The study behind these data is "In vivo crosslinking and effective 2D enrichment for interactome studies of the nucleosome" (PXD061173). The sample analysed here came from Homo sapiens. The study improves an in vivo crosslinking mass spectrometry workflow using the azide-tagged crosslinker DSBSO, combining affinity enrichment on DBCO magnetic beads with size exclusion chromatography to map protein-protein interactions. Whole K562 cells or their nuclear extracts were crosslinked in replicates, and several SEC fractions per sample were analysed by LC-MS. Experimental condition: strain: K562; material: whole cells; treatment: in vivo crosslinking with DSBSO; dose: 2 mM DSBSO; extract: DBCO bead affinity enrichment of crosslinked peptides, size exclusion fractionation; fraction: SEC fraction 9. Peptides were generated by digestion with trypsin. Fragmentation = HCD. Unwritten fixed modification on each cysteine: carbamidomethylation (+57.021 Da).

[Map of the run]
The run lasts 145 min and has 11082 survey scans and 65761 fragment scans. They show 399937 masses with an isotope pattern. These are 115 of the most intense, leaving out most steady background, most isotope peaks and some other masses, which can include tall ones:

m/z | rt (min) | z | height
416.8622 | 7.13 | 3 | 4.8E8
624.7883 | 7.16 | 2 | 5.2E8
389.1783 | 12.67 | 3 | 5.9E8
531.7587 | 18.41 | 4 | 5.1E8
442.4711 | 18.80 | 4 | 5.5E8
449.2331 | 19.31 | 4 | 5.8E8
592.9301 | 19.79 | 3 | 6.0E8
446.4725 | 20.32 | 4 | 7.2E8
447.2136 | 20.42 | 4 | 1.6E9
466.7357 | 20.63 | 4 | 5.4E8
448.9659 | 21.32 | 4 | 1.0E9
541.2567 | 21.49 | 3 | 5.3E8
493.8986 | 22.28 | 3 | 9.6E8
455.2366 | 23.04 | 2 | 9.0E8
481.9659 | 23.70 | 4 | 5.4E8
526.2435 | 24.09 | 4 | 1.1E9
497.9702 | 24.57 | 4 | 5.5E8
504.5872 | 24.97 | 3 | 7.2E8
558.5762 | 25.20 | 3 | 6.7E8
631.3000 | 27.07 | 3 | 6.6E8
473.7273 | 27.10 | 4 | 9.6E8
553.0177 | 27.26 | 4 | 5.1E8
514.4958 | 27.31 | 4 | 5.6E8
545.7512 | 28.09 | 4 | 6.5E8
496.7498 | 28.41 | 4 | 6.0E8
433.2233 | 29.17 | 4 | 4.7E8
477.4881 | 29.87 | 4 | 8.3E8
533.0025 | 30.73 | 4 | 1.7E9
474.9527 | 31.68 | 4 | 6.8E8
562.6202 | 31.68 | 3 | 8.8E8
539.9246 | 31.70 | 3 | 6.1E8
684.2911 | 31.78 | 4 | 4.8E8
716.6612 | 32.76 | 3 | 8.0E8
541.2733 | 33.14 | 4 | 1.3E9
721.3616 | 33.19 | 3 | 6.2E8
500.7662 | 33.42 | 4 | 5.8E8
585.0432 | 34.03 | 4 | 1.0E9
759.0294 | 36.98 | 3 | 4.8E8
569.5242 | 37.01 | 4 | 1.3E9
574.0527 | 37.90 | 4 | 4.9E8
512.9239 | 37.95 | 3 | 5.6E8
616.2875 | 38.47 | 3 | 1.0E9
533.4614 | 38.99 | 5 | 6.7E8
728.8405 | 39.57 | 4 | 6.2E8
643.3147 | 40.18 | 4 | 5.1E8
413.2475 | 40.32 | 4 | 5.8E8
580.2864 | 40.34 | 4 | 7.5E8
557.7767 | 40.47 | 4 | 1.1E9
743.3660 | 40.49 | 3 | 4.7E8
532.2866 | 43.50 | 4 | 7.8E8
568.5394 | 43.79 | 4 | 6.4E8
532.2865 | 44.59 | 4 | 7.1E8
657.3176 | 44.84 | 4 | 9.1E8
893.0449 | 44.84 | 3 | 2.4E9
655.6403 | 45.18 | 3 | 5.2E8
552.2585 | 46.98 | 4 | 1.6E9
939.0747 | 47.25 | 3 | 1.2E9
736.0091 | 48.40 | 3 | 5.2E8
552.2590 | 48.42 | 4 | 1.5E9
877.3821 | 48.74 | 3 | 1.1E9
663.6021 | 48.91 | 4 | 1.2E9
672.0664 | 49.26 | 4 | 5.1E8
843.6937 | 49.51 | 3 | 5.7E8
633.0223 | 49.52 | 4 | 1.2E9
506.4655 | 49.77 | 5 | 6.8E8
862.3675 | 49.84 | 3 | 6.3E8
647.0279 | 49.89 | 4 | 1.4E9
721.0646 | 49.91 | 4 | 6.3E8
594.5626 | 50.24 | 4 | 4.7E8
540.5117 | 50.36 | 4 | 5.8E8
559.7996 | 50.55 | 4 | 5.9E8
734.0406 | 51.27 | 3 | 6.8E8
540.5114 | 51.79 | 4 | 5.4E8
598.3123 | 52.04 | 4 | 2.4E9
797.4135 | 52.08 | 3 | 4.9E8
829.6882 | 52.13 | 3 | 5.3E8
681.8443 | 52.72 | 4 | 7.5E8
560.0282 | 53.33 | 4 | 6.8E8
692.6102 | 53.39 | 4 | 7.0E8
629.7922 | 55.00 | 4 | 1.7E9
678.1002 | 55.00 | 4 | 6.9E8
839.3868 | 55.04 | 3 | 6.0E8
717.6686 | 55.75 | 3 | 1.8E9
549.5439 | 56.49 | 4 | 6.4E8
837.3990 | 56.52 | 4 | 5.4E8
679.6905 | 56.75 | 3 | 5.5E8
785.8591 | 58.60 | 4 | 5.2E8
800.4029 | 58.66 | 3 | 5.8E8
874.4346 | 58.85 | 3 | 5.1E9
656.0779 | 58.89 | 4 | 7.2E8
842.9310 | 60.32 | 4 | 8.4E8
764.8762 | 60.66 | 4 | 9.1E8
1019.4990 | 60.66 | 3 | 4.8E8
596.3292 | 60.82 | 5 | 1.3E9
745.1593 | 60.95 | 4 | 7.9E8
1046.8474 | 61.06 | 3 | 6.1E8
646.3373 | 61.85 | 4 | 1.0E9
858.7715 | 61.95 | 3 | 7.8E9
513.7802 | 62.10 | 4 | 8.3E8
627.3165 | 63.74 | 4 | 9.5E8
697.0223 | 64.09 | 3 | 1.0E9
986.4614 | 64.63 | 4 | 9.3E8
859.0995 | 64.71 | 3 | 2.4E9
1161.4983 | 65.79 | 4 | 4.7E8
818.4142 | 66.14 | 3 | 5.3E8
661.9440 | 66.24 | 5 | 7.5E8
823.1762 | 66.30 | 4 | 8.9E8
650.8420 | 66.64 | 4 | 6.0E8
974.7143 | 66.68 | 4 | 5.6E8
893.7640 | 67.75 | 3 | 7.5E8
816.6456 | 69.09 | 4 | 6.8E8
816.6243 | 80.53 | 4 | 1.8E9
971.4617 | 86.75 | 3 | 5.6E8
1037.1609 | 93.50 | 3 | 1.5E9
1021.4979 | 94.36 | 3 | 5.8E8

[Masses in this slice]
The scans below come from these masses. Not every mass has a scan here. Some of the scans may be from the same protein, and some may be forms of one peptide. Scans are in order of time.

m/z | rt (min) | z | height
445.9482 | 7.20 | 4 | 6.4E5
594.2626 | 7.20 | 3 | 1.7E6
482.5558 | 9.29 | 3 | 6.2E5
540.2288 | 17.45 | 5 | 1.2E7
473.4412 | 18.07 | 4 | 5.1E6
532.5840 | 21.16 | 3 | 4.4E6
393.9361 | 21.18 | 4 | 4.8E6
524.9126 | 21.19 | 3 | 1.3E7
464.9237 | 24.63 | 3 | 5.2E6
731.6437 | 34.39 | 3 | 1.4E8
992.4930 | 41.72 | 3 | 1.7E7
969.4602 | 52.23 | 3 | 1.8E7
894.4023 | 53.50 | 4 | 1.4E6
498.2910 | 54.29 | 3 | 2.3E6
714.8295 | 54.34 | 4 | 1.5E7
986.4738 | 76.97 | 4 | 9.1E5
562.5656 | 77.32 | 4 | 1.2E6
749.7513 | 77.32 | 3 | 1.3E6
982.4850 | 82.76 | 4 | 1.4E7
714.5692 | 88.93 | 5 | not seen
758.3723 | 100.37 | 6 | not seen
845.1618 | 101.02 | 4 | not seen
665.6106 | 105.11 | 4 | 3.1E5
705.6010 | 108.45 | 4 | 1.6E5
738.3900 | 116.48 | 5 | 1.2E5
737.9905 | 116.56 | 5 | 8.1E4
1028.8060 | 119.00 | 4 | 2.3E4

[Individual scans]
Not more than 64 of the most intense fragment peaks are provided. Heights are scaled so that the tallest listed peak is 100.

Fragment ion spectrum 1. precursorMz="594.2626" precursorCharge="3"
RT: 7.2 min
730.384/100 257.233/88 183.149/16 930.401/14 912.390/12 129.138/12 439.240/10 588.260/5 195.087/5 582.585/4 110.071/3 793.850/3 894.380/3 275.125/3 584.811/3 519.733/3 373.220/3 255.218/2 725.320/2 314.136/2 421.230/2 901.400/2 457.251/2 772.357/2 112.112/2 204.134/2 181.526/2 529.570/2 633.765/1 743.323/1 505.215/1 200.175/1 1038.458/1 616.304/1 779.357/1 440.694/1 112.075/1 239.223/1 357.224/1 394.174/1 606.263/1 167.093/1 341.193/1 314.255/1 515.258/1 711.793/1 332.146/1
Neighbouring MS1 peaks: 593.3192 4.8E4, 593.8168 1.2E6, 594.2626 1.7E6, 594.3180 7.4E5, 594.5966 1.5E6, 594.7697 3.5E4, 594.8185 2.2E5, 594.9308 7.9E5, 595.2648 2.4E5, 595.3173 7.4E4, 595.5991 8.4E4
Peak identities: y2 204.134; y3 341.193; y5 515.258; y8 772.357; y9 901.400; y10 1038.458; y10^2 519.733; y11^2 588.260; y13^2 725.320; y14^2 793.850; y14^3 529.570; b2 195.087; b3 332.146; b5 606.263; b6 743.323; b7^2 440.694; b8^2 505.215; b11^2 633.765; b3-H2O 314.136; b13-H2O^2 711.793; a2 167.093; immonium H 110.071
Peptide candidates:
1. GHHHHHHEAADSSHGK, 0.90
Source protein: Putative RNA-binding protein 15B (RBM15B, Q8NDT2)

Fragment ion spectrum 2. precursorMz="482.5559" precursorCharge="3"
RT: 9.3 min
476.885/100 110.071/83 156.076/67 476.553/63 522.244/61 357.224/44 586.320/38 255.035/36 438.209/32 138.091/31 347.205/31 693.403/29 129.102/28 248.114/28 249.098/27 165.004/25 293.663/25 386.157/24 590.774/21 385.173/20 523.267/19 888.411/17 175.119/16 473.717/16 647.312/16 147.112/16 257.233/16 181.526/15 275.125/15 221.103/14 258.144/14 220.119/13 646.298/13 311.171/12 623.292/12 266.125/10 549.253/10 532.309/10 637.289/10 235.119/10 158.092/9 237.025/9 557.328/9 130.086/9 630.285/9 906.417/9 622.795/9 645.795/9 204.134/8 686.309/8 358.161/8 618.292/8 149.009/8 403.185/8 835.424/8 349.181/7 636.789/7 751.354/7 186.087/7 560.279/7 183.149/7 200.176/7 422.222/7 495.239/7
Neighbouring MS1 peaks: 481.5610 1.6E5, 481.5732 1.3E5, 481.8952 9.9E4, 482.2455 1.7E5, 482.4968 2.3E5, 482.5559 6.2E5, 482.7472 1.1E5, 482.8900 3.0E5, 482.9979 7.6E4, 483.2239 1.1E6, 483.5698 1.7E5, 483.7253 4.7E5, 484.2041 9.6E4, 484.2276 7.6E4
Peak identities: y1 156.076; y4 549.253; y5 686.309; y7^2 473.717; y8^2 522.244; y9^2 590.774; b2 266.125; b3 403.185; b10^2 645.795; y2-H2O 275.125; b2-H2O 248.114; b2-NH3 249.098; b3-H2O 385.173; b3-NH3 386.157; b10-H2O^2 636.789; b10-NH3^2 637.289; parent-H2O^3 476.553; parent-NH3^3 476.885; internal-HP 235.119; internal-PPYHQ 623.292; internal-PPYHQQ 751.354; immonium H 110.071; b10^2 iso1 646.298
Peptide candidates:
1. QHHPPYHQQHH, 0.99
Source protein: Splicing factor, proline- and glutamine-rich (SFPQ, P23246)

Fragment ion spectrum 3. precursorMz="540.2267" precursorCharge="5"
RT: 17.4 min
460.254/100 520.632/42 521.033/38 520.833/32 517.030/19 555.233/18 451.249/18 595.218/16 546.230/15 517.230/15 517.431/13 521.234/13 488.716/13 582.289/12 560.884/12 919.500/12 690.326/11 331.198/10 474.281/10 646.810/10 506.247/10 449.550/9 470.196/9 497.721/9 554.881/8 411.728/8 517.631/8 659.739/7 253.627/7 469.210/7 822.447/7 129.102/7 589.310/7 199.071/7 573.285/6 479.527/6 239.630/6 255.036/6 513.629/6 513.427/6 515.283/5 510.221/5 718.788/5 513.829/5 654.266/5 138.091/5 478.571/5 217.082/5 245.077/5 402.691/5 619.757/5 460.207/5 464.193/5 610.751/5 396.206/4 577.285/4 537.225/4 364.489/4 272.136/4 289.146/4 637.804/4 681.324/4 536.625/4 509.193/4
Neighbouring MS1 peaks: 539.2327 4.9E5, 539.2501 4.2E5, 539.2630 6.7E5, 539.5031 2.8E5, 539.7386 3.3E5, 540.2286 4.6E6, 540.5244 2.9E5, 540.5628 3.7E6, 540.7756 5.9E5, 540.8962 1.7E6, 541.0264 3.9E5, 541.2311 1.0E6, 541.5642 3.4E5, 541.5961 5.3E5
Peak identities: y3 331.198; y7 822.447; y7^2 411.728; y8 919.500; y8^2 460.254; y10^2 582.289; y11^2 646.810; y12^2 690.326; b2 272.136; b4 506.247; b4^2 253.627; b5 577.285; b5^2 289.146; b9^2 509.193; b11^2 595.218; b12^2 659.739; y1-H2O 129.102; y8-H2O^2 451.249; y10-H2O^2 573.285; y11-H2O^2 637.804; y12-H2O^2 681.324; b8-H3PO4^2 402.691; b9-H3PO4^2 460.207; b10-H3PO4^2 488.716; b11-H3PO4^2 546.230; b12-H3PO4^2 610.751; b13-H3PO4^2 654.266; b14-H3PO4^2 718.788; parent-H3PO4^5 520.632; parent-H2O^5 536.625; internal-TD-H2O 199.071; internal-TD 217.082; internal-DE 245.077; internal-PPEHK 589.310; parent-H3PO4^5 iso1 520.833; parent-H3PO4^5 iso2 521.033; parent-H3PO4^5 iso3 521.234
Peptide candidates:
1. DRPHAS[Phospho]GTDGDESEEDPPEHKPSK, 0.70
2. DRPHASGT[Phospho]DGDESEEDPPEHKPSK, 0.25
Source protein: Trimethylguanosine synthase (TGS1, Q96RS0)

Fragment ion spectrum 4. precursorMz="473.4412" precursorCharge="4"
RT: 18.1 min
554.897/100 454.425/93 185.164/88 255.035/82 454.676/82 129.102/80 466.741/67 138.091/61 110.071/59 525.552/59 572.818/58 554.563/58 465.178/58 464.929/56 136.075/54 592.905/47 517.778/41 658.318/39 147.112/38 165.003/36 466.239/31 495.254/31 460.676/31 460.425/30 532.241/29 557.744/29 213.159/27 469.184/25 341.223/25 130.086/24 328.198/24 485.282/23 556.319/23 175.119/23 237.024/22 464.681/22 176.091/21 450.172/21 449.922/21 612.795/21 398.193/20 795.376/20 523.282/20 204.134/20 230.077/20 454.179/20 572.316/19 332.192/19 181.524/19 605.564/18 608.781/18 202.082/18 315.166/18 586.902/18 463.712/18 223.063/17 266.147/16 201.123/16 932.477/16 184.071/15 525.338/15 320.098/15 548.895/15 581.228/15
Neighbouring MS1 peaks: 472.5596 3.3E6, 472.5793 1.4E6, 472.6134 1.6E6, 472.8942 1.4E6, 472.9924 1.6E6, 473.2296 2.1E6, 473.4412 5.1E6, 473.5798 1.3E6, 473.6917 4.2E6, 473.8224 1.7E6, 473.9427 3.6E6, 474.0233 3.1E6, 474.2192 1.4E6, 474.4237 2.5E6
Peak identities: y1 147.112; y2 204.134; y3 332.192; y4 495.254; y5 658.318; y6 795.376; y6^2 398.193; y7^2 463.712; y8^2 532.241; y13^3 525.552; y14^3 554.563; y15^3 592.905; b2 230.077; y1-H2O 129.102; y1-NH3 130.086; y3-NH3 315.166; a2 202.082; parent-NH3^4 469.184; immonium H 110.071; immonium Y 136.075; y14^3 iso1 554.897
Peptide candidates:
1. NDSGDHSDHMHYYQGK, 0.99
Source protein: RNA-binding protein 6 (RBM6, P78332)

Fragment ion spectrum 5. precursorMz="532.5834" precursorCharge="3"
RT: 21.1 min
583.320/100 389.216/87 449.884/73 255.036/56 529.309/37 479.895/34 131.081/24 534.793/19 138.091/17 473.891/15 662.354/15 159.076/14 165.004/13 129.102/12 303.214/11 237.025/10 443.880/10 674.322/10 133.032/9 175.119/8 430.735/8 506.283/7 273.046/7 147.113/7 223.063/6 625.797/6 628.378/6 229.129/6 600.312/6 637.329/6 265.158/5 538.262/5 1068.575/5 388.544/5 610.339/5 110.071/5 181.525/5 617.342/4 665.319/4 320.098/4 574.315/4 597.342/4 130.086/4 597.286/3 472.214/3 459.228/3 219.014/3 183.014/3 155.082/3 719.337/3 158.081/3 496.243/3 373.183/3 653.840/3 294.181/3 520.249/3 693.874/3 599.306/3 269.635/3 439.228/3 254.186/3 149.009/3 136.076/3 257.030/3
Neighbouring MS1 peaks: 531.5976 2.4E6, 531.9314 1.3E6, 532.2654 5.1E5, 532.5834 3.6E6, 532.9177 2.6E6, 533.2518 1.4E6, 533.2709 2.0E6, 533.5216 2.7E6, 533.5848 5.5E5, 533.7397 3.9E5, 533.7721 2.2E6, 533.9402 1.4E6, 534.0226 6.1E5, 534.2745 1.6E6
Peak identities: none
Peptide candidates: unidentified

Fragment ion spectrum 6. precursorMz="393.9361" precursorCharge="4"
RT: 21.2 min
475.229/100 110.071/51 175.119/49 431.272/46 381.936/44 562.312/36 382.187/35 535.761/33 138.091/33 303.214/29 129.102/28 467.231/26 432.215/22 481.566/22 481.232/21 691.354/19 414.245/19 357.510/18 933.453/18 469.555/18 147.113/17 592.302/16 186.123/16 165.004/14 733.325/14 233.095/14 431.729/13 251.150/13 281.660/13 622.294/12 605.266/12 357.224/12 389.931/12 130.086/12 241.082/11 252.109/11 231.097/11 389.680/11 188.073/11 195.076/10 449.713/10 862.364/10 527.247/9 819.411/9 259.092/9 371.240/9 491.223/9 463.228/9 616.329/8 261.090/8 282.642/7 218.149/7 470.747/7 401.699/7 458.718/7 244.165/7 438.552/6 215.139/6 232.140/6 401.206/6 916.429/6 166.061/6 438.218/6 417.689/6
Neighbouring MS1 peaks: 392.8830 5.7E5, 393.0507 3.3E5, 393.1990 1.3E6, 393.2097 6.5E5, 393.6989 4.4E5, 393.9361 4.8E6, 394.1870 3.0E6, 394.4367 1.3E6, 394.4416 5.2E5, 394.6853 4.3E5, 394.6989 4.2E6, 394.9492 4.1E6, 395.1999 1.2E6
Peak identities: y1 175.119; y2 303.214; y3 431.272; y4 562.312; y4^2 281.660; y5 691.354; y6 819.411; y7 933.453; y7^2 467.231; y8^2 535.761; y8^3 357.510; y9^2 592.302; y10^3 438.218; y11^3 481.232; b2 261.090; y3-NH3 414.245; y6-H2O^2 401.206; y6-NH3^2 401.699; y7-NH3 916.429; y7-NH3^2 458.718; y8-NH3^2 527.247; a2 233.095; parent-NH3^4 389.680; internal-EE-CO 231.097; internal-EE-H2O 241.082; internal-LH 251.150; internal-HN 252.109; internal-EE 259.092; immonium H 110.071; parent-NH3^4 iso1 389.931; y10^3 iso1 438.552; y11^3 iso1 481.566
Peptide candidates:
1. MEELHNQEMQKR, 0.99
Source protein: Splicing factor, proline- and glutamine-rich (SFPQ, P23246)

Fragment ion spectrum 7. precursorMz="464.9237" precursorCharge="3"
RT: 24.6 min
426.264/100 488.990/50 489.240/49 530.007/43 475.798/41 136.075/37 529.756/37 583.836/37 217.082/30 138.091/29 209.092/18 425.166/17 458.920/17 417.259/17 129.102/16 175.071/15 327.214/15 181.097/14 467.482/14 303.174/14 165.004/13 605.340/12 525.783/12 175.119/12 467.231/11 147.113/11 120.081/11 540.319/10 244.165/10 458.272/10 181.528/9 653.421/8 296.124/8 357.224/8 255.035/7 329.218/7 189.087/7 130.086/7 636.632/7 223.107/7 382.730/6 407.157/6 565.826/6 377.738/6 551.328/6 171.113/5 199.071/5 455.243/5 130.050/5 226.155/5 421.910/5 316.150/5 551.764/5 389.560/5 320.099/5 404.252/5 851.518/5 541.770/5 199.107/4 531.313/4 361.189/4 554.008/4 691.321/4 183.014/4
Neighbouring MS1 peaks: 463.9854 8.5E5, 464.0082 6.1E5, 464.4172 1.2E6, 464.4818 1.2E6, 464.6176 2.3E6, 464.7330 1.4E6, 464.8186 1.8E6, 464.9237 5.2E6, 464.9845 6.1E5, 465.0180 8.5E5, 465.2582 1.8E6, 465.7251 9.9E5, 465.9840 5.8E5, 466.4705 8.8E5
Peak identities: y1 175.119; y5 653.421; y5^2 327.214; y6^2 377.738; y7 851.518; y7^2 426.264; y8^2 475.798; y9^2 540.319; y10^2 583.836; y10^3 389.560; y11^3 421.910; y7-H2O^2 417.259; y9-H2O^2 531.313; b2-H2O 209.092; b3-H2O 296.124; b4-H2O 425.166; a2 199.107; parent-H2O^3 458.920; internal-SEV 316.150
Peptide candidates:
1. EPSEVPTPKRPR, 0.99
Source protein: High mobility group protein HMG-I/HMG-Y (HMGA1, P17096)

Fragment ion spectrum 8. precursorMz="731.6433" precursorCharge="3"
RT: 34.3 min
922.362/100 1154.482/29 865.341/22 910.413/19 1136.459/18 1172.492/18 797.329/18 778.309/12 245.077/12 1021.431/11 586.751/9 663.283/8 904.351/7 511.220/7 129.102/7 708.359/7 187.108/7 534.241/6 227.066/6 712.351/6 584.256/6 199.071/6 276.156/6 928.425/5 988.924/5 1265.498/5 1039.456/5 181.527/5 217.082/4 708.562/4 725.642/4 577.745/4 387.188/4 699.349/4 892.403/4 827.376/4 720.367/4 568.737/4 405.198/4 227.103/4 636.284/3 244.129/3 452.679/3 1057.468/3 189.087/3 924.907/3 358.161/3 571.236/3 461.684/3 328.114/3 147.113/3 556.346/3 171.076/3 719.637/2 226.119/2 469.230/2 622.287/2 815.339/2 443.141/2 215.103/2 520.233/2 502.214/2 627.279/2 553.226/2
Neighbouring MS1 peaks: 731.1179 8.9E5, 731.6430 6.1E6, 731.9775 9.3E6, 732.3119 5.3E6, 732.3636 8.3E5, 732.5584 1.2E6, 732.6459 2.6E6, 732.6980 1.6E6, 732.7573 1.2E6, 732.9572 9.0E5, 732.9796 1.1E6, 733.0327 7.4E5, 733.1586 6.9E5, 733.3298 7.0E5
Peak identities: y1 147.113; y2 276.156; y3 405.198; y4 534.241; y5 663.283; y6 778.309; y7 865.341; y8 922.362; y8^2 461.684; y9 1021.431; y9^2 511.220; y10 1136.459; y10^2 568.737; y11 1265.498; y17^2 988.924; b2 217.082; b7 815.339; b8 928.425; b9 1057.468; b10 1172.492; b10^2 586.751; b11^2 636.284; y1-H2O 129.102; y3-H2O 387.188; y8-H2O 904.351; y8-H2O^2 452.679; y9-H2O^2 502.214; b2-H2O 199.071; b3-H2O 328.114; b4-H2O 443.141; b5-H2O 571.236; b7-H2O 797.329; b8-H2O 910.413; b9-H2O 1039.456; b9-H2O^2 520.233; b10-H2O 1154.482; b10-H2O^2 577.745; b11-H2O^2 627.279; a2 189.087; parent-H2O^3 725.642; internal-DV-CO 187.108; internal-DV 215.103; internal-ED-H2O 227.066; internal-PE 227.103; internal-DK 244.129; internal-ED 245.077; internal-IED 358.161; internal-PEIE 469.230; internal-PEIED 584.256
Peptide candidates:
1. ESEDKPEIEDVGSDEEEEK, 0.99
Source protein: Heat shock protein HSP 90-alpha (HSP90AA1, P07900)

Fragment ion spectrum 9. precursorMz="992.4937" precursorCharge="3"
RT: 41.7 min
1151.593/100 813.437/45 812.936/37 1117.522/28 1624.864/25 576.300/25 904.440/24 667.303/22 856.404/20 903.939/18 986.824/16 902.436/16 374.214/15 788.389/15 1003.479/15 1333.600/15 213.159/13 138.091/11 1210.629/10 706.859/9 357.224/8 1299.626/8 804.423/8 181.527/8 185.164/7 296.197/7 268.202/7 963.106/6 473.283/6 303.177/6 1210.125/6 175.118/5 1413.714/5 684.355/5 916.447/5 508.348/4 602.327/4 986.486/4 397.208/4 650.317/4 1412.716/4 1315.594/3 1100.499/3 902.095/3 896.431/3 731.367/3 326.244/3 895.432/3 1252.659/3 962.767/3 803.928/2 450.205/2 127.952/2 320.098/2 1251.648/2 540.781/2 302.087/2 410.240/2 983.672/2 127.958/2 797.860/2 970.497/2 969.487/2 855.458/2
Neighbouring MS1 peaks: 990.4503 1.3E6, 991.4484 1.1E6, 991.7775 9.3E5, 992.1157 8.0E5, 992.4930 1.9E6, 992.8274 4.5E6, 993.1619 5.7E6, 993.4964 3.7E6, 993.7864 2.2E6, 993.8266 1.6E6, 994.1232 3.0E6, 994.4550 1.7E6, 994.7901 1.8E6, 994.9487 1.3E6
Peak identities: none
Peptide candidates: not identified

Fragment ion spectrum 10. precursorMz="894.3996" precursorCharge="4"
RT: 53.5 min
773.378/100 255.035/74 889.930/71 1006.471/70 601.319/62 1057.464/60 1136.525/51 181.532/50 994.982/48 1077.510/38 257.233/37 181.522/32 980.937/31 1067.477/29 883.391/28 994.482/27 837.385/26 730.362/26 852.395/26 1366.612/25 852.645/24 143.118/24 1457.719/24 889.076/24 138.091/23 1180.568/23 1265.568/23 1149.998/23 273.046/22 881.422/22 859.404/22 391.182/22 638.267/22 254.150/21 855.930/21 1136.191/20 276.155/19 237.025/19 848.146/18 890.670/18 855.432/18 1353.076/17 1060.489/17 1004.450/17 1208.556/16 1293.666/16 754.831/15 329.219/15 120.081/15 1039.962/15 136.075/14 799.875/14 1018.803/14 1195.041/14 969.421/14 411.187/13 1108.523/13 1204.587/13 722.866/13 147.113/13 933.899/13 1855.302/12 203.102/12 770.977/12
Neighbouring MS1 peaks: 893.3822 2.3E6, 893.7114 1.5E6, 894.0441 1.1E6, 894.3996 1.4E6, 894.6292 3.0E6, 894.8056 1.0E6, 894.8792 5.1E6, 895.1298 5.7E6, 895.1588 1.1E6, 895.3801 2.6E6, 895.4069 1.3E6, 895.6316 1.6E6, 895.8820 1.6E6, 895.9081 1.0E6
Peak identities: y1 147.113; y2 276.155; y3 391.182; y5 601.319; y6 730.362; y7 859.404; y8 1006.471; y9 1077.510; y10 1208.556; y11 1265.568; y12 1366.612; y9-NH3 1060.489; immonium F 120.081
Peptide candidates:
1. ARHFS[Phospho]EHPSTSKM[Oxidation]NAQETATGMAFEEPIDEK selected as M+2, 0.40
2. ARHFSEHPS[Phospho]TSKM[Oxidation]NAQETATGMAFEEPIDEK selected as M+2, 0.15
3. ARHFS[Phospho]EHPSTSKM[Oxidation]N[Deamidated]AQETATGMAFEEPIDEK selected as M+1, 0.15
4. ARHFSEHPSTS[Phospho]KM[Oxidation]NAQETATGMAFEEPIDEK selected as M+2, 0.10
Source protein: 17S U2 SnRNP complex component HTATSF1 (HTATSF1, O43719), if the peptide is right

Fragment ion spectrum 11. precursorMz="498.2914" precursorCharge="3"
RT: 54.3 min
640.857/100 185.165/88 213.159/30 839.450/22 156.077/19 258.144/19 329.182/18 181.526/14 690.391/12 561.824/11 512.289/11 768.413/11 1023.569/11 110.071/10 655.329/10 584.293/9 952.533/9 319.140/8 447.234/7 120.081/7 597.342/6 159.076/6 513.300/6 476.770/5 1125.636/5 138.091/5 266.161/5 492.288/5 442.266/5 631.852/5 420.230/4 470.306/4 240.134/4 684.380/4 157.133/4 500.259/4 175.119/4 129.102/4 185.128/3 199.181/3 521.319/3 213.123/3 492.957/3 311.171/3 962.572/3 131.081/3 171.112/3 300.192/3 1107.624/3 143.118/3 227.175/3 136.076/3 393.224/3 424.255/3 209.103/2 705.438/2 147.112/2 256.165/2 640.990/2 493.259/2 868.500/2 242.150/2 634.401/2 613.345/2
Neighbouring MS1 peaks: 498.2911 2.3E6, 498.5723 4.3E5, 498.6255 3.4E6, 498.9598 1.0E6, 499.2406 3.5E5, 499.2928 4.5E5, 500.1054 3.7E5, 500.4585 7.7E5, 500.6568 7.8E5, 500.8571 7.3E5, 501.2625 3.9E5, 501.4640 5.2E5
Peak identities: y1 156.077; y2 319.140; y3 447.234; y4 584.293; y5 655.329; y6 768.413; y7 839.450; y7^2 420.230; y8 952.533; y8^2 476.770; y9 1023.569; y9^2 512.289; y10^2 561.824; y11^2 597.342; y12^2 640.857; y13^2 690.391; b2 213.159; b3 300.192; y12-H2O^2 631.852; a2 185.165; parent-H2O^3 492.288; internal-SA-CO 131.081; internal-AV-CO 143.118; internal-AI-CO 157.133; internal-SA 159.076; internal-AV 171.112; internal-AI 185.128; internal-AH 209.103; internal-VSA-H2O 240.134; internal-AVA 242.150; internal-AIA 256.165; internal-VSA 258.144; internal-HK 266.161; internal-SAVA 329.182; internal-ALAH 393.224; internal-AHKY 500.259; immonium H 110.071; immonium Y 136.076
Peptide candidates:
1. LVSAVAIALAHKYH, 0.99
Source protein: Hemoglobin subunit epsilon (HBE1, P02100) (or a close relative)

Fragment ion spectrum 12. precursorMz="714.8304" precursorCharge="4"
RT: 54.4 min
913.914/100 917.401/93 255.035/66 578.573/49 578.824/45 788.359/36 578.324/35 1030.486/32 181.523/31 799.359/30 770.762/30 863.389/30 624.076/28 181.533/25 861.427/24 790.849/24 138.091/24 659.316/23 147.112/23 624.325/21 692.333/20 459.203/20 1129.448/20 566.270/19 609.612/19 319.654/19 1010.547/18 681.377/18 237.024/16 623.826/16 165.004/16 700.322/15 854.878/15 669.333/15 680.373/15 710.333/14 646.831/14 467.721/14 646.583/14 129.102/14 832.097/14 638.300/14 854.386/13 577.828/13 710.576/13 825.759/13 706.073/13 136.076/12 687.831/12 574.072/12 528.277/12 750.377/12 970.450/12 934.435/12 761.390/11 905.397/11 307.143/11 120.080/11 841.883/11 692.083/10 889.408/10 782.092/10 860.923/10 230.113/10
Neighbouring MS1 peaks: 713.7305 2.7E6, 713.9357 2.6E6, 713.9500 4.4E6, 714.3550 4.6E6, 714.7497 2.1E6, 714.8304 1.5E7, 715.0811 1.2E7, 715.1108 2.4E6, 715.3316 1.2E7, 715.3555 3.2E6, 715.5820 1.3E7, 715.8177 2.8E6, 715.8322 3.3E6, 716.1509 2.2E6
Peak identities: y1 147.112; y9^2 566.270; y10^2 659.316; y11^2 687.831; y14^2 863.389; y15^2 913.914; y15^3 609.612; b9 1030.486; y1-H2O 129.102; y14-H2O^2 854.386; y14-NH3^2 854.878; y15-NH3^2 905.397; parent-H2O^4 710.333; parent-NH3^4 710.576; immonium Y 136.076
Peptide candidates:
1. LVTSPCCIVTSTYGWTANM[Oxidation]ERIMK with a sodium ion in place of a proton (+21.982 Da) (unlocalised), 0.25
2. LVTSPCCIVTSTYGWTANMERIM[Oxidation]K plus a sodium ion in place of a proton (+21.982 Da), site not determined, 0.15
Source protein: Heat shock protein HSP 90-alpha (HSP90AA1, P07900), if the peptide is right

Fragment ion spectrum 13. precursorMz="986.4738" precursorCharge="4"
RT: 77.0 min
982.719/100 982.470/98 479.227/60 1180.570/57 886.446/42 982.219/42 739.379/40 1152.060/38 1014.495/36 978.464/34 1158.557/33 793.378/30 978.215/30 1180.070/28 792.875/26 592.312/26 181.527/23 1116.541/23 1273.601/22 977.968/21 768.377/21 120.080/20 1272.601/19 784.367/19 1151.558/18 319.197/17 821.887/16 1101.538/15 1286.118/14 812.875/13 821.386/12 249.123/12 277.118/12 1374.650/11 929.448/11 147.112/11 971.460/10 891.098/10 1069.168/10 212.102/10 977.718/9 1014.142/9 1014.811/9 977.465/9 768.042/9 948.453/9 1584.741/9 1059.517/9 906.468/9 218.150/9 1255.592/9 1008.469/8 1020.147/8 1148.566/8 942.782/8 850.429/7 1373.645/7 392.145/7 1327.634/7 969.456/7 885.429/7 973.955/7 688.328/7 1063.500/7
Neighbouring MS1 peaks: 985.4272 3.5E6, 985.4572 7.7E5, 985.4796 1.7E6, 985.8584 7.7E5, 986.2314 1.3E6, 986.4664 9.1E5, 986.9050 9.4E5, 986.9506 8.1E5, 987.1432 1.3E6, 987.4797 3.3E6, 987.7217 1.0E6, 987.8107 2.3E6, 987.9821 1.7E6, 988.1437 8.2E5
Peak identities: y1 147.112; y2 218.150; y3 319.197; y4 479.227; y5 592.312; y6 739.379; y7 886.446; y9 1101.538; y10 1158.557; y11 1272.601; y12 1373.645; y14 1584.741; y14^2 792.875; y15^2 821.386; b2 277.118; b3 392.145; b8 1008.469; b14^2 793.378; b16^2 906.468; b21^2 1151.558; b21^3 768.042; b22^2 1180.070; b25^3 891.098; y15-NH3^2 812.875; b25-NH3^2 1327.634; a2 249.123; parent-NH3^4 982.219; internal-PN 212.102; immonium F 120.080; b21^3 iso1 768.377; y15^2 iso1 821.887; parent-NH3^4 iso1 982.470; parent-NH3^4 iso2 982.719; b21^2 iso1 1152.060; b22^2 iso1 1180.570; y11 iso1 1273.601; y12 iso1 1374.650
Peptide candidates:
1. FEDENFILKHTGPGILSM[Oxidation]ANAGPNTNGSQFFICTAK, 0.99
Source protein: Peptidyl-prolyl cis-trans isomerase A (PPIA, P62937)

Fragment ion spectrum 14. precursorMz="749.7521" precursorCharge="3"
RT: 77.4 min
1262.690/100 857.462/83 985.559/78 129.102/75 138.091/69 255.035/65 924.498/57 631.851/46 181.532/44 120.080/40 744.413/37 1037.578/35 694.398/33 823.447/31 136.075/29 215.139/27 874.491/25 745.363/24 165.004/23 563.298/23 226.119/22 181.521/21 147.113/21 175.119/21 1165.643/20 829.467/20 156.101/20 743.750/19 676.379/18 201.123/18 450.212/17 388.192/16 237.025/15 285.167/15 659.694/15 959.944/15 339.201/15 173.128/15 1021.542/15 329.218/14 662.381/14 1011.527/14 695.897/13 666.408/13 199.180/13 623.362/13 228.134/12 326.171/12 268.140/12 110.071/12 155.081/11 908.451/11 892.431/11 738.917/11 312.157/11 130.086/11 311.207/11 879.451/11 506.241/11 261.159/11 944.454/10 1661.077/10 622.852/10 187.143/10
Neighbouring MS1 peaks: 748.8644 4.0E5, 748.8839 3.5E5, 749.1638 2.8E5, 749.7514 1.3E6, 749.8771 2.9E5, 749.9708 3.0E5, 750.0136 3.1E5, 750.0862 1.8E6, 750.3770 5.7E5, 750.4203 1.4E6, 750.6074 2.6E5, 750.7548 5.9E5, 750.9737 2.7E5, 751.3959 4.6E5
Peak identities: y1 175.119; y4 450.212; y5 563.298; y6 676.379; y7 823.447; y8 924.498; y9 1037.578; y11 1165.643; y12 1262.690; y12^2 631.851; y13^2 695.897; b2 285.167; b5 623.362; b6 694.398; b7 857.462; b8 985.559; b12^2 662.381; b2-NH3 268.140; a6 666.408; a7 829.467; parent-H2O^3 743.750; internal-PG 155.081; internal-LS-CO 173.128; internal-LT-CO 187.143; internal-LS 201.123; internal-LT 215.139; internal-PGA 226.119; internal-FL 261.159; internal-PLQ 339.201; immonium F 120.080; immonium Y 136.075
Peptide candidates:
1. QRPLQAYKPGALTFLLSMGR, 0.99
Source protein: Ferroptosis suppressor protein 1 (AIFM2, Q9BRQ8)

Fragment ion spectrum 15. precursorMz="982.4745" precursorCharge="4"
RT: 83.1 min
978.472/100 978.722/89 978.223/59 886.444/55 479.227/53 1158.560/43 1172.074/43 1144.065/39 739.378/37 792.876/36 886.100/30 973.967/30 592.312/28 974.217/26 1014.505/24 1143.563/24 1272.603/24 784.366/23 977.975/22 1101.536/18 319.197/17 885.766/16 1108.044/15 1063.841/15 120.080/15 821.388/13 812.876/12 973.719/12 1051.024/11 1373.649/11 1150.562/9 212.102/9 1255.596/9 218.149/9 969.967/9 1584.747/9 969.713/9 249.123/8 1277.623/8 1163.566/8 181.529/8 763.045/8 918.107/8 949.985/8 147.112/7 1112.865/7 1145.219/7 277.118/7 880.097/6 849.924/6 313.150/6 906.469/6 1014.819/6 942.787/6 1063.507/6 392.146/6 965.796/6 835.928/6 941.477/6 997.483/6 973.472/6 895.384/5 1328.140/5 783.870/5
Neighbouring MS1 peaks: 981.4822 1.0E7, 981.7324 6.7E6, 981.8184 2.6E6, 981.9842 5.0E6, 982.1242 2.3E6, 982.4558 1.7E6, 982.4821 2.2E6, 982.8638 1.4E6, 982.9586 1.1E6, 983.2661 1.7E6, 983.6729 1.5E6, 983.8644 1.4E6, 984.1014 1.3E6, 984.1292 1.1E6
Compared with scan 13, the neutral mass is about 16.00 Da lighter. Shared peaks include scan 13's y7, y9, y10, y11, y12, y14, y14^2 and y15^2. Shifted by that mass, divided by the ion's charge: that scan's b21^2 to 1143.563, b22^2 to 1172.074, b25^3 to 885.766.
Peak identities: y1 147.112; y2 218.149; y3 319.197; y4 479.227; y5 592.312; y6 739.378; y7 886.444; y8 1014.505; y9 1101.536; y10 1158.560; y11 1272.603; y12 1373.649; y14 1584.747; y14^2 792.876; y15^2 821.388; b2 277.118; b3 392.146; b7 895.384; b15^2 849.924; b16^2 906.469; b17^2 949.985; b19^2 1051.024; b20^2 1108.044; b21^2 1143.563; b22^2 1172.074; b24^2 1277.623; b25^2 1328.140; b25^3 885.766; b27^3 942.787; b30^3 1063.507; y8-NH3 997.483; y14-H2O^2 783.870; y15-NH3^2 812.876; b17-NH3^2 941.477; b22-NH3^2 1163.566; a2 249.123; parent-H2O^4 977.975; parent-NH3^4 978.223; internal-PN 212.102; internal-PNT 313.150; immonium F 120.080; b25^3 iso1 886.100; parent-NH3^4 iso1 978.472; parent-NH3^4 iso2 978.722; b30^3 iso1 1063.841; b21^2 iso1 1144.065
Peptide candidates:
1. FEDENFILKHTGPGILSMANAGPNTNGSQFFICTAK, 0.99
Source protein: Peptidyl-prolyl cis-trans isomerase A (PPIA, P62937)

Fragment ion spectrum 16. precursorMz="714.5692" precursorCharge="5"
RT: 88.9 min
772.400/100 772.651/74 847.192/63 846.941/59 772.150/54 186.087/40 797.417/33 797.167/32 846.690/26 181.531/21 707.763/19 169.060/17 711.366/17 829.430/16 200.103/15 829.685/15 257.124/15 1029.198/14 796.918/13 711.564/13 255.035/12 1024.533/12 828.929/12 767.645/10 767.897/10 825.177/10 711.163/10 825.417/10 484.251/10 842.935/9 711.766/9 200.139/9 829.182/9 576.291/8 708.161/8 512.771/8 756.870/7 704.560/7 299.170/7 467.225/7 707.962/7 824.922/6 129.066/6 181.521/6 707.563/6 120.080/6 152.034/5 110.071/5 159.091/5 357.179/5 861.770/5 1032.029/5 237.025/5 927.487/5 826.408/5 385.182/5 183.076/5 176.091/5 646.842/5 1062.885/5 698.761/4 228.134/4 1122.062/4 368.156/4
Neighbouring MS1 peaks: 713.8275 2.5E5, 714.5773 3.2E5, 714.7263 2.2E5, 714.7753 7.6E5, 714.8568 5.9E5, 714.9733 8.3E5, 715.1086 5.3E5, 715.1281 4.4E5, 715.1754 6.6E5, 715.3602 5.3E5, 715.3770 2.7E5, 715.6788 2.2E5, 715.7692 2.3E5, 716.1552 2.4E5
Peak identities: y4 576.291; y5^2 357.179; y7 927.487; y8 1024.533; y8^2 512.771; y12^2 756.870; y25^3 1029.198; b2 186.087; b3 257.124; b4 385.182; b5 484.251; b2-NH3 169.060; b4-NH3 368.156; b5-NH3 467.225; parent-NH3^5 711.163; immonium H 110.071; immonium F 120.080; immonium W 159.091; parent-NH3^5 iso1 711.366; parent-NH3^5 iso2 711.564; parent-NH3^5 iso3 711.766
Peptide candidates:
1. GQAQVPSFRPYLLTLFTHQSSWPTLHQCIR, 0.90
Source protein: Integrator complex subunit 1 (INTS1, Q8N201)

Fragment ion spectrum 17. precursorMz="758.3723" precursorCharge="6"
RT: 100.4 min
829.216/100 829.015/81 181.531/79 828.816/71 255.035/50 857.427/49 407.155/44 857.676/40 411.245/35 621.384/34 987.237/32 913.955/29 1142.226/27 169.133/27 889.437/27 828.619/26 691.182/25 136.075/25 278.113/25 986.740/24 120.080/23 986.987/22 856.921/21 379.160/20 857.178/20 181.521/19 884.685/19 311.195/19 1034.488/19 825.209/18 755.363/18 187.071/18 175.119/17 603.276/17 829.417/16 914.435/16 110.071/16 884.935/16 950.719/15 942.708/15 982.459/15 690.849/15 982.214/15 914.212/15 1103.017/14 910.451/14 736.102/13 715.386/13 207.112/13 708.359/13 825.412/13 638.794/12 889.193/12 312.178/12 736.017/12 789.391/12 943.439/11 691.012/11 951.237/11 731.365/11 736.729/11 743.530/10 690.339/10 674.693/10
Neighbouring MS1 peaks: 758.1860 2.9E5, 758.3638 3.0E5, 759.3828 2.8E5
Peak identities: y1 175.119; y2 312.178; y3 411.245; y5 621.384; y5^2 311.195; y7 910.451; y10^2 638.794; y17^2 1034.488; y18^2 1103.017; y29^3 1142.226; b3 278.113; b4 407.155; b6 603.276; a4 379.160; immonium H 110.071; immonium F 120.080; immonium Y 136.075
Peptide candidates:
1. YGGEPVGSFVQPCLRPLMPAIAHALFMDITHDNECPIVHR, 0.90
Source protein: Glycogen debranching enzyme (AGL, P35573)

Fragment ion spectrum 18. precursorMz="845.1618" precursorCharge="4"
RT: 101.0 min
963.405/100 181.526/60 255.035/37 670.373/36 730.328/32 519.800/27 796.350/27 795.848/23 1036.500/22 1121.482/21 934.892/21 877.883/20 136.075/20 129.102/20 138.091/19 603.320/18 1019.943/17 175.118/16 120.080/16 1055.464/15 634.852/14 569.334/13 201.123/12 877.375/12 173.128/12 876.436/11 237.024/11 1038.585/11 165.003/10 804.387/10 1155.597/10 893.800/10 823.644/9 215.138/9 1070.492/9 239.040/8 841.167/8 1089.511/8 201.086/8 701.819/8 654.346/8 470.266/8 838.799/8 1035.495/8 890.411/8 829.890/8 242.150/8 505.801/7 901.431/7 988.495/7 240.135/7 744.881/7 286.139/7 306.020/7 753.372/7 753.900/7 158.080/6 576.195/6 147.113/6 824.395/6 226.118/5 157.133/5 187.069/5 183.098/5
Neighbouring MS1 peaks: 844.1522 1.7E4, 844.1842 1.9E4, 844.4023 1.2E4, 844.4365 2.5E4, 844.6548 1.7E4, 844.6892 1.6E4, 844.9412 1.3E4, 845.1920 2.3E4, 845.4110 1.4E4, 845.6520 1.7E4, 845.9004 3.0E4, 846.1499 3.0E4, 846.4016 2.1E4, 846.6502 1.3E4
Peak identities: y1 175.118; y6 603.320; y8 876.436; y13^2 701.819; y14^2 730.328; y15^2 795.848; y16^2 877.375; y17^2 934.892; y18^2 963.405; y19^2 1019.943; y20^2 1055.464; b8^2 470.266; b9 1038.585; b9^2 519.800; b10^2 569.334; b11^2 634.852; b12^2 670.373; b18^2 988.495; a2 215.138; internal-QI 242.150; internal-LGD 286.139; immonium Y 136.075; y15^2 iso1 796.350; y16^2 iso1 877.883
Peptide candidates:
1. ELAQQIQKVVMALGDYMGASCHACIGGTNVR, 0.99
Source protein: Eukaryotic initiation factor 4A-I (EIF4A1, P60842)

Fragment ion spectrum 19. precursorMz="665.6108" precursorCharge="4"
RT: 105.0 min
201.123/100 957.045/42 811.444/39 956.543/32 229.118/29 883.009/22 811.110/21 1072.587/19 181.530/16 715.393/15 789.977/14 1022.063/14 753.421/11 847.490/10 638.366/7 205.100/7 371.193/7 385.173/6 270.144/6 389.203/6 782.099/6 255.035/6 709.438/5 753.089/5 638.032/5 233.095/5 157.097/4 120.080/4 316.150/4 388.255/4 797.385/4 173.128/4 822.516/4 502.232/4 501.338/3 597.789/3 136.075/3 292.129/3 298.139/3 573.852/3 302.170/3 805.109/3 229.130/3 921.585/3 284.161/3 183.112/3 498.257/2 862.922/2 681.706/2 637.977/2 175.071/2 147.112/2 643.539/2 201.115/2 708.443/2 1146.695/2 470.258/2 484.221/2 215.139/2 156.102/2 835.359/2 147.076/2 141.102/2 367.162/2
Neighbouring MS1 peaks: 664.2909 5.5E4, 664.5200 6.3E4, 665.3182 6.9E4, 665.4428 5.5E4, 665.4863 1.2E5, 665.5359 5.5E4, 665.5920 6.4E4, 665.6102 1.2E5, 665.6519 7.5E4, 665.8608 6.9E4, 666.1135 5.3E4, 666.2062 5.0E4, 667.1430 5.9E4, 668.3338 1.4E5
Peak identities: y1 147.112; y4 388.255; y5 501.338; y7 709.438; y8 822.516; y9 921.585; y11 1146.695; y11^2 573.852; y13^2 708.443; y14^2 789.977; y15^2 847.490; y16^2 883.009; y17^2 956.543; y17^3 638.032; y18^2 1022.063; y18^3 681.706; y19^2 1072.587; y19^3 715.393; y20^3 753.089; y21^3 782.099; y22^3 811.110; b2 229.118; b3 316.150; b3-H2O 298.139; b4-H2O 385.173; b5-H2O 498.257; b14-NH3^2 797.385; a2 201.123; internal-SS-CO 147.076; internal-SS 175.071; internal-TM-CO 205.100; internal-IT 215.139; internal-TM 233.095; internal-SIT-H2O 284.161; internal-SIT 302.170; internal-SSIT 389.203; immonium F 120.080; immonium Y 136.075; y17^3 iso1 638.366; y20^3 iso1 753.421; y22^3 iso1 811.444; y17^2 iso1 957.045
Peptide candidates:
1. DISSITMFADYRLPQVLAHLGALK, 0.99
Source protein: Queuosine 5'-phosphate N-glycosylase/hydrolase (QNG1, Q5T6V5)

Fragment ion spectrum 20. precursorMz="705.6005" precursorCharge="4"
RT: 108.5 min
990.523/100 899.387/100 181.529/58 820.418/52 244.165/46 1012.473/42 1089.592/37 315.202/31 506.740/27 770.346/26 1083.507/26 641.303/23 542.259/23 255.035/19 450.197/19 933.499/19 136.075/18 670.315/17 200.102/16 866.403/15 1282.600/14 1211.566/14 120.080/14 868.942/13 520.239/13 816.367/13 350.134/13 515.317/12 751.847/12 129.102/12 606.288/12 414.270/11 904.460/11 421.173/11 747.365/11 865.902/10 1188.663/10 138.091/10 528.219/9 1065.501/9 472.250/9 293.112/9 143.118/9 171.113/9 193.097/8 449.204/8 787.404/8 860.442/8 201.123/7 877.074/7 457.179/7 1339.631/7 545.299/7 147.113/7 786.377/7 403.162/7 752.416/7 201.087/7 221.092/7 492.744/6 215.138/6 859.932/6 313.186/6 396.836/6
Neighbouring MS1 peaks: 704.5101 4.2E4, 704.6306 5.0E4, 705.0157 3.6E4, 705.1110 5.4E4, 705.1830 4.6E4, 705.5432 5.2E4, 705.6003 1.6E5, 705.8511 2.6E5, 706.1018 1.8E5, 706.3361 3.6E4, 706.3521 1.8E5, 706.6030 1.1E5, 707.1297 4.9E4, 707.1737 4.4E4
Peak identities: y1 147.113; y2 244.165; y3 315.202; y4 414.270; y5 515.317; y7 820.418; y8 933.499; y9 990.523; y10 1089.592; y10^2 545.299; y11 1188.663; y16^2 868.942; y17^2 904.460; b4 457.179; b5 528.219; b6 641.303; b7 770.346; b8 899.387; b8^2 450.197; b9 1012.473; b9^2 506.740; b10 1083.507; b10^2 542.259; b11 1211.566; b11^2 606.288; b12 1282.600; b13 1339.631; b13^2 670.315; b14^2 751.847; b15^2 816.367; b16^2 865.902; y1-H2O 129.102; y16-H2O^2 859.932; b10-H2O 1065.501; internal-GL-CO 143.118; internal-GL 171.113; internal-GY-CO 193.097; internal-AQ 200.102; internal-TV 201.123; internal-GY 221.092; internal-YE 293.112; internal-LAQ 313.186; internal-GYE 350.134; internal-AGYE 421.173; internal-GYEV 449.204; internal-LDW[Trp->Kynurenin]T 520.239; immonium F 120.080; immonium Y 136.075; b16^2 iso1 866.403
Peptide candidates:
1. DGHFALEELAQAGYEVVGLDW[Trp->Kynurenin]TVAPK, 0.90
Source protein: Uroporphyrinogen decarboxylase (UROD, P06132)

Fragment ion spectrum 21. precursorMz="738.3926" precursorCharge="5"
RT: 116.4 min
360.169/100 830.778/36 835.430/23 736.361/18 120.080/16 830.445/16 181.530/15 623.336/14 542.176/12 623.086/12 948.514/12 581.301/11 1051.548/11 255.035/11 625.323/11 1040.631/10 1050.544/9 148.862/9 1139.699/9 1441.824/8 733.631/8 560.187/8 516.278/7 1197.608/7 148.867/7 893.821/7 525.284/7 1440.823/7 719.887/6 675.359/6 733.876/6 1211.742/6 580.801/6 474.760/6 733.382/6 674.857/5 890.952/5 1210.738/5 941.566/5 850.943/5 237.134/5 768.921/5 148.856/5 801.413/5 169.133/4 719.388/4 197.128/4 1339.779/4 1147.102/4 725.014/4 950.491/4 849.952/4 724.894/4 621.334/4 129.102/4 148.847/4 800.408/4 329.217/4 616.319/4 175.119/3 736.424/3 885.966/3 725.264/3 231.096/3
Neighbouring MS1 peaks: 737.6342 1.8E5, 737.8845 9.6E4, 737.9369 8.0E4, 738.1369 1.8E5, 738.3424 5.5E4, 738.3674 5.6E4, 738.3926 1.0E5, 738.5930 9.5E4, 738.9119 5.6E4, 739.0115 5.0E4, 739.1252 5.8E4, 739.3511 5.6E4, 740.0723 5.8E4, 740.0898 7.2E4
Peak identities: y14^2 719.388; y15^2 768.921; y17^2 890.952; y23^2 1147.102; y25^3 830.445; b10 1050.544; b11 1197.608; y1-H2O 129.102; y10-H2O^2 525.284; a3 329.217; immonium F 120.080; y14^2 iso1 719.887; y25^3 iso1 830.778; b10 iso1 1051.548
Peptide candidates:
1. KLDSLTTSFGFPVGAATLVDEVGVDVAKHVAEDLGK selected as M+2, 0.60
Source protein: Trifunctional enzyme subunit alpha, mitochondrial (HADHA, P40939), if the peptide is right

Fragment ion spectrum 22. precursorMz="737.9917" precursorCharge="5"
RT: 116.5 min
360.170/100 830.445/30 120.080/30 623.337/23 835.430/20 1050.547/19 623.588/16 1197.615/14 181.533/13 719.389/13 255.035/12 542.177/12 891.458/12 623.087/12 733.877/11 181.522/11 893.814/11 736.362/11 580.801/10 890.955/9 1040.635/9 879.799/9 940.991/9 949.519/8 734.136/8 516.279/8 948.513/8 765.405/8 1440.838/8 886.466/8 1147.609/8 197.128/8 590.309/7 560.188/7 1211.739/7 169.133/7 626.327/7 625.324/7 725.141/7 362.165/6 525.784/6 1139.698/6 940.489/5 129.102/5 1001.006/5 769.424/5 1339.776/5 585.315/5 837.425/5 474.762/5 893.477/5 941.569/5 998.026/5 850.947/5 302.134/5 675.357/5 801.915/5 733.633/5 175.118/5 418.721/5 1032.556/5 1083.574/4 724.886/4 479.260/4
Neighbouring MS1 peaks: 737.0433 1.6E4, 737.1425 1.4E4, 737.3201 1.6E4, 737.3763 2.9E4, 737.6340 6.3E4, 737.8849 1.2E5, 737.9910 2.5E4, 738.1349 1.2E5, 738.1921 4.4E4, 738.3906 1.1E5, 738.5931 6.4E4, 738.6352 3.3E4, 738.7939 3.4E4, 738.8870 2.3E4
Peak identities: y14^2 719.389; y17^2 890.955; y18^2 940.489; y25^3 830.445; b10 1050.547; b10^2 525.784; b11 1197.615; y1-H2O 129.102; b11-H2O^2 590.309; immonium F 120.080; y17^2 iso1 891.458; y18^2 iso1 940.991
Peptide candidates:
1. KLDSLTTSFGFPVGAATLVDEVGVDVAKHVAEDLGK, 0.60
Source protein: Trifunctional enzyme subunit alpha, mitochondrial (HADHA, P40939), if the peptide is right

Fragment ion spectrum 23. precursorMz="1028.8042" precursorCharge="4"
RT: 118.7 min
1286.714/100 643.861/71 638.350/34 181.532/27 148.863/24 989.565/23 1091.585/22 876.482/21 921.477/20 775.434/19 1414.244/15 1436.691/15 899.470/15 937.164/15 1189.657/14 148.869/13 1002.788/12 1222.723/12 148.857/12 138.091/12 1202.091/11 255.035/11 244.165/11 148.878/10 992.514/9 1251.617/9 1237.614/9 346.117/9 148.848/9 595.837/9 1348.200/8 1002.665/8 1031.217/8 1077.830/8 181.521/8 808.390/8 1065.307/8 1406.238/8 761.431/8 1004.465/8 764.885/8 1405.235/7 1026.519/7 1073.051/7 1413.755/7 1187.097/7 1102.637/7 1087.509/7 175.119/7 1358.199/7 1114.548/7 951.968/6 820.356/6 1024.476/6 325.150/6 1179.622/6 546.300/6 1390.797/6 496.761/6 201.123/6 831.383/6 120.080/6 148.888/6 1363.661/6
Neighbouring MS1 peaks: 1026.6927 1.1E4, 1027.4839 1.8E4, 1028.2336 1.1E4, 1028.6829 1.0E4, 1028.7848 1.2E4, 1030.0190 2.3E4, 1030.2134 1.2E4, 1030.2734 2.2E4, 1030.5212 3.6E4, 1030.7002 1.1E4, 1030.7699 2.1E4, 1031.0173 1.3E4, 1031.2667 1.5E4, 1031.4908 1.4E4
Peak identities: y10 1189.657; y11 1286.714; y11^2 643.861; b8 808.390; b9 921.477; b10 992.514; b10^2 496.761; b11 1091.585; b11^2 546.300; b12 1251.617; b14 1436.691; b18^2 951.968; b26^2 1413.755; y11-CH4SO 1222.723; b25-H2O^2 1348.200; b26-NH3^2 1405.235; internal-CGQ 346.117; immonium F 120.080
Peptide candidates:
1. GVDHLTNAIAVCGQPQQLLQVLQQTLPPPVFQM[Oxidation]LLTK, 0.90
Source protein: Mitochondrial import receptor subunit TOM20 homolog (TOMM20, Q15388)

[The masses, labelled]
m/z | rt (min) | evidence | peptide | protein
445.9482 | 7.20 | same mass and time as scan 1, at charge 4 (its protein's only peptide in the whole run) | GHHHHHHEAADSSHGK | RBM15B (rests on one peptide)
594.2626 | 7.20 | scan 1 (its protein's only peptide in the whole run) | GHHHHHHEAADSSHGK | RBM15B (rests on one peptide)
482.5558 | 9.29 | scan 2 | QHHPPYHQQHH | SFPQ
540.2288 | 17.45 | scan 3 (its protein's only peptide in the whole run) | DRPHAS[Phospho]GTDGDESEEDPPEHKPSK (site uncertain) | TGS1 (rests on one peptide)
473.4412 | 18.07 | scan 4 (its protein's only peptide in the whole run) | NDSGDHSDHMHYYQGK | RBM6 (rests on one peptide)
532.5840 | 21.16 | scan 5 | unassigned | -
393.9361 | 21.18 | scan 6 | MEELHNQEMQKR | SFPQ
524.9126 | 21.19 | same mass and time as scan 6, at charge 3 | MEELHNQEMQKR | SFPQ
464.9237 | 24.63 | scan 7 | EPSEVPTPKRPR | HMGA1
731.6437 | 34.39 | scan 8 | ESEDKPEIEDVGSDEEEEK | HSP90AA1
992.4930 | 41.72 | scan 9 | unassigned | -
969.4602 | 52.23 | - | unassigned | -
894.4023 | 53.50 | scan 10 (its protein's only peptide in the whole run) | ARHFS[Phospho]EHPSTSKM[Oxidation]NAQETATGMAFEEPIDEK selected as M+2 (only a guess) | HTATSF1, if the peptide is right (rests on one peptide)
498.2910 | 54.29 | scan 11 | LVSAVAIALAHKYH | HBE1 (or a close relative)
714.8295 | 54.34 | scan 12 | LVTSPCCIVTSTYGWTANM[Oxidation]ERIMK with a sodium ion in place of a proton (+21.982 Da); the site is not settled (only a guess) | HSP90AA1, if the peptide is right
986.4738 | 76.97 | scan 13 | FEDENFILKHTGPGILSM[Oxidation]ANAGPNTNGSQFFICTAK | PPIA
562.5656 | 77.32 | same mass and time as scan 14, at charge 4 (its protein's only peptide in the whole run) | QRPLQAYKPGALTFLLSMGR | AIFM2 (rests on one peptide)
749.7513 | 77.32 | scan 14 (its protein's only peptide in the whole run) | QRPLQAYKPGALTFLLSMGR | AIFM2 (rests on one peptide)
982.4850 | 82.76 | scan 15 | FEDENFILKHTGPGILSMANAGPNTNGSQFFICTAK | PPIA
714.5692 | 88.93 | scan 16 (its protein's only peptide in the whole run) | GQAQVPSFRPYLLTLFTHQSSWPTLHQCIR | INTS1 (rests on one peptide)
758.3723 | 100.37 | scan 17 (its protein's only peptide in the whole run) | YGGEPVGSFVQPCLRPLMPAIAHALFMDITHDNECPIVHR | AGL (rests on one peptide)
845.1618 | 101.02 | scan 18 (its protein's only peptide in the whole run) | ELAQQIQKVVMALGDYMGASCHACIGGTNVR | EIF4A1 (rests on one peptide)
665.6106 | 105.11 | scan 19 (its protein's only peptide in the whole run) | DISSITMFADYRLPQVLAHLGALK | QNG1 (rests on one peptide)
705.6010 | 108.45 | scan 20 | DGHFALEELAQAGYEVVGLDW[Trp->Kynurenin]TVAPK | UROD
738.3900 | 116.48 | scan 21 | KLDSLTTSFGFPVGAATLVDEVGVDVAKHVAEDLGK selected as M+2 (uncertain) | HADHA, if the peptide is right
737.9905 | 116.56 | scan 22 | KLDSLTTSFGFPVGAATLVDEVGVDVAKHVAEDLGK (uncertain) | HADHA, if the peptide is right
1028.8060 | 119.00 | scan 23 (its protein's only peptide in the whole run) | GVDHLTNAIAVCGQPQQLLQVLQQTLPPPVFQM[Oxidation]LLTK | TOMM20 (rests on one peptide)

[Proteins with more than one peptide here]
- Scans 2 and 6: 2 peptides of Splicing factor, proline- and glutamine-rich (SFPQ, P23246). These scans cover residues 246-256 and 549-560 of its 707 residues.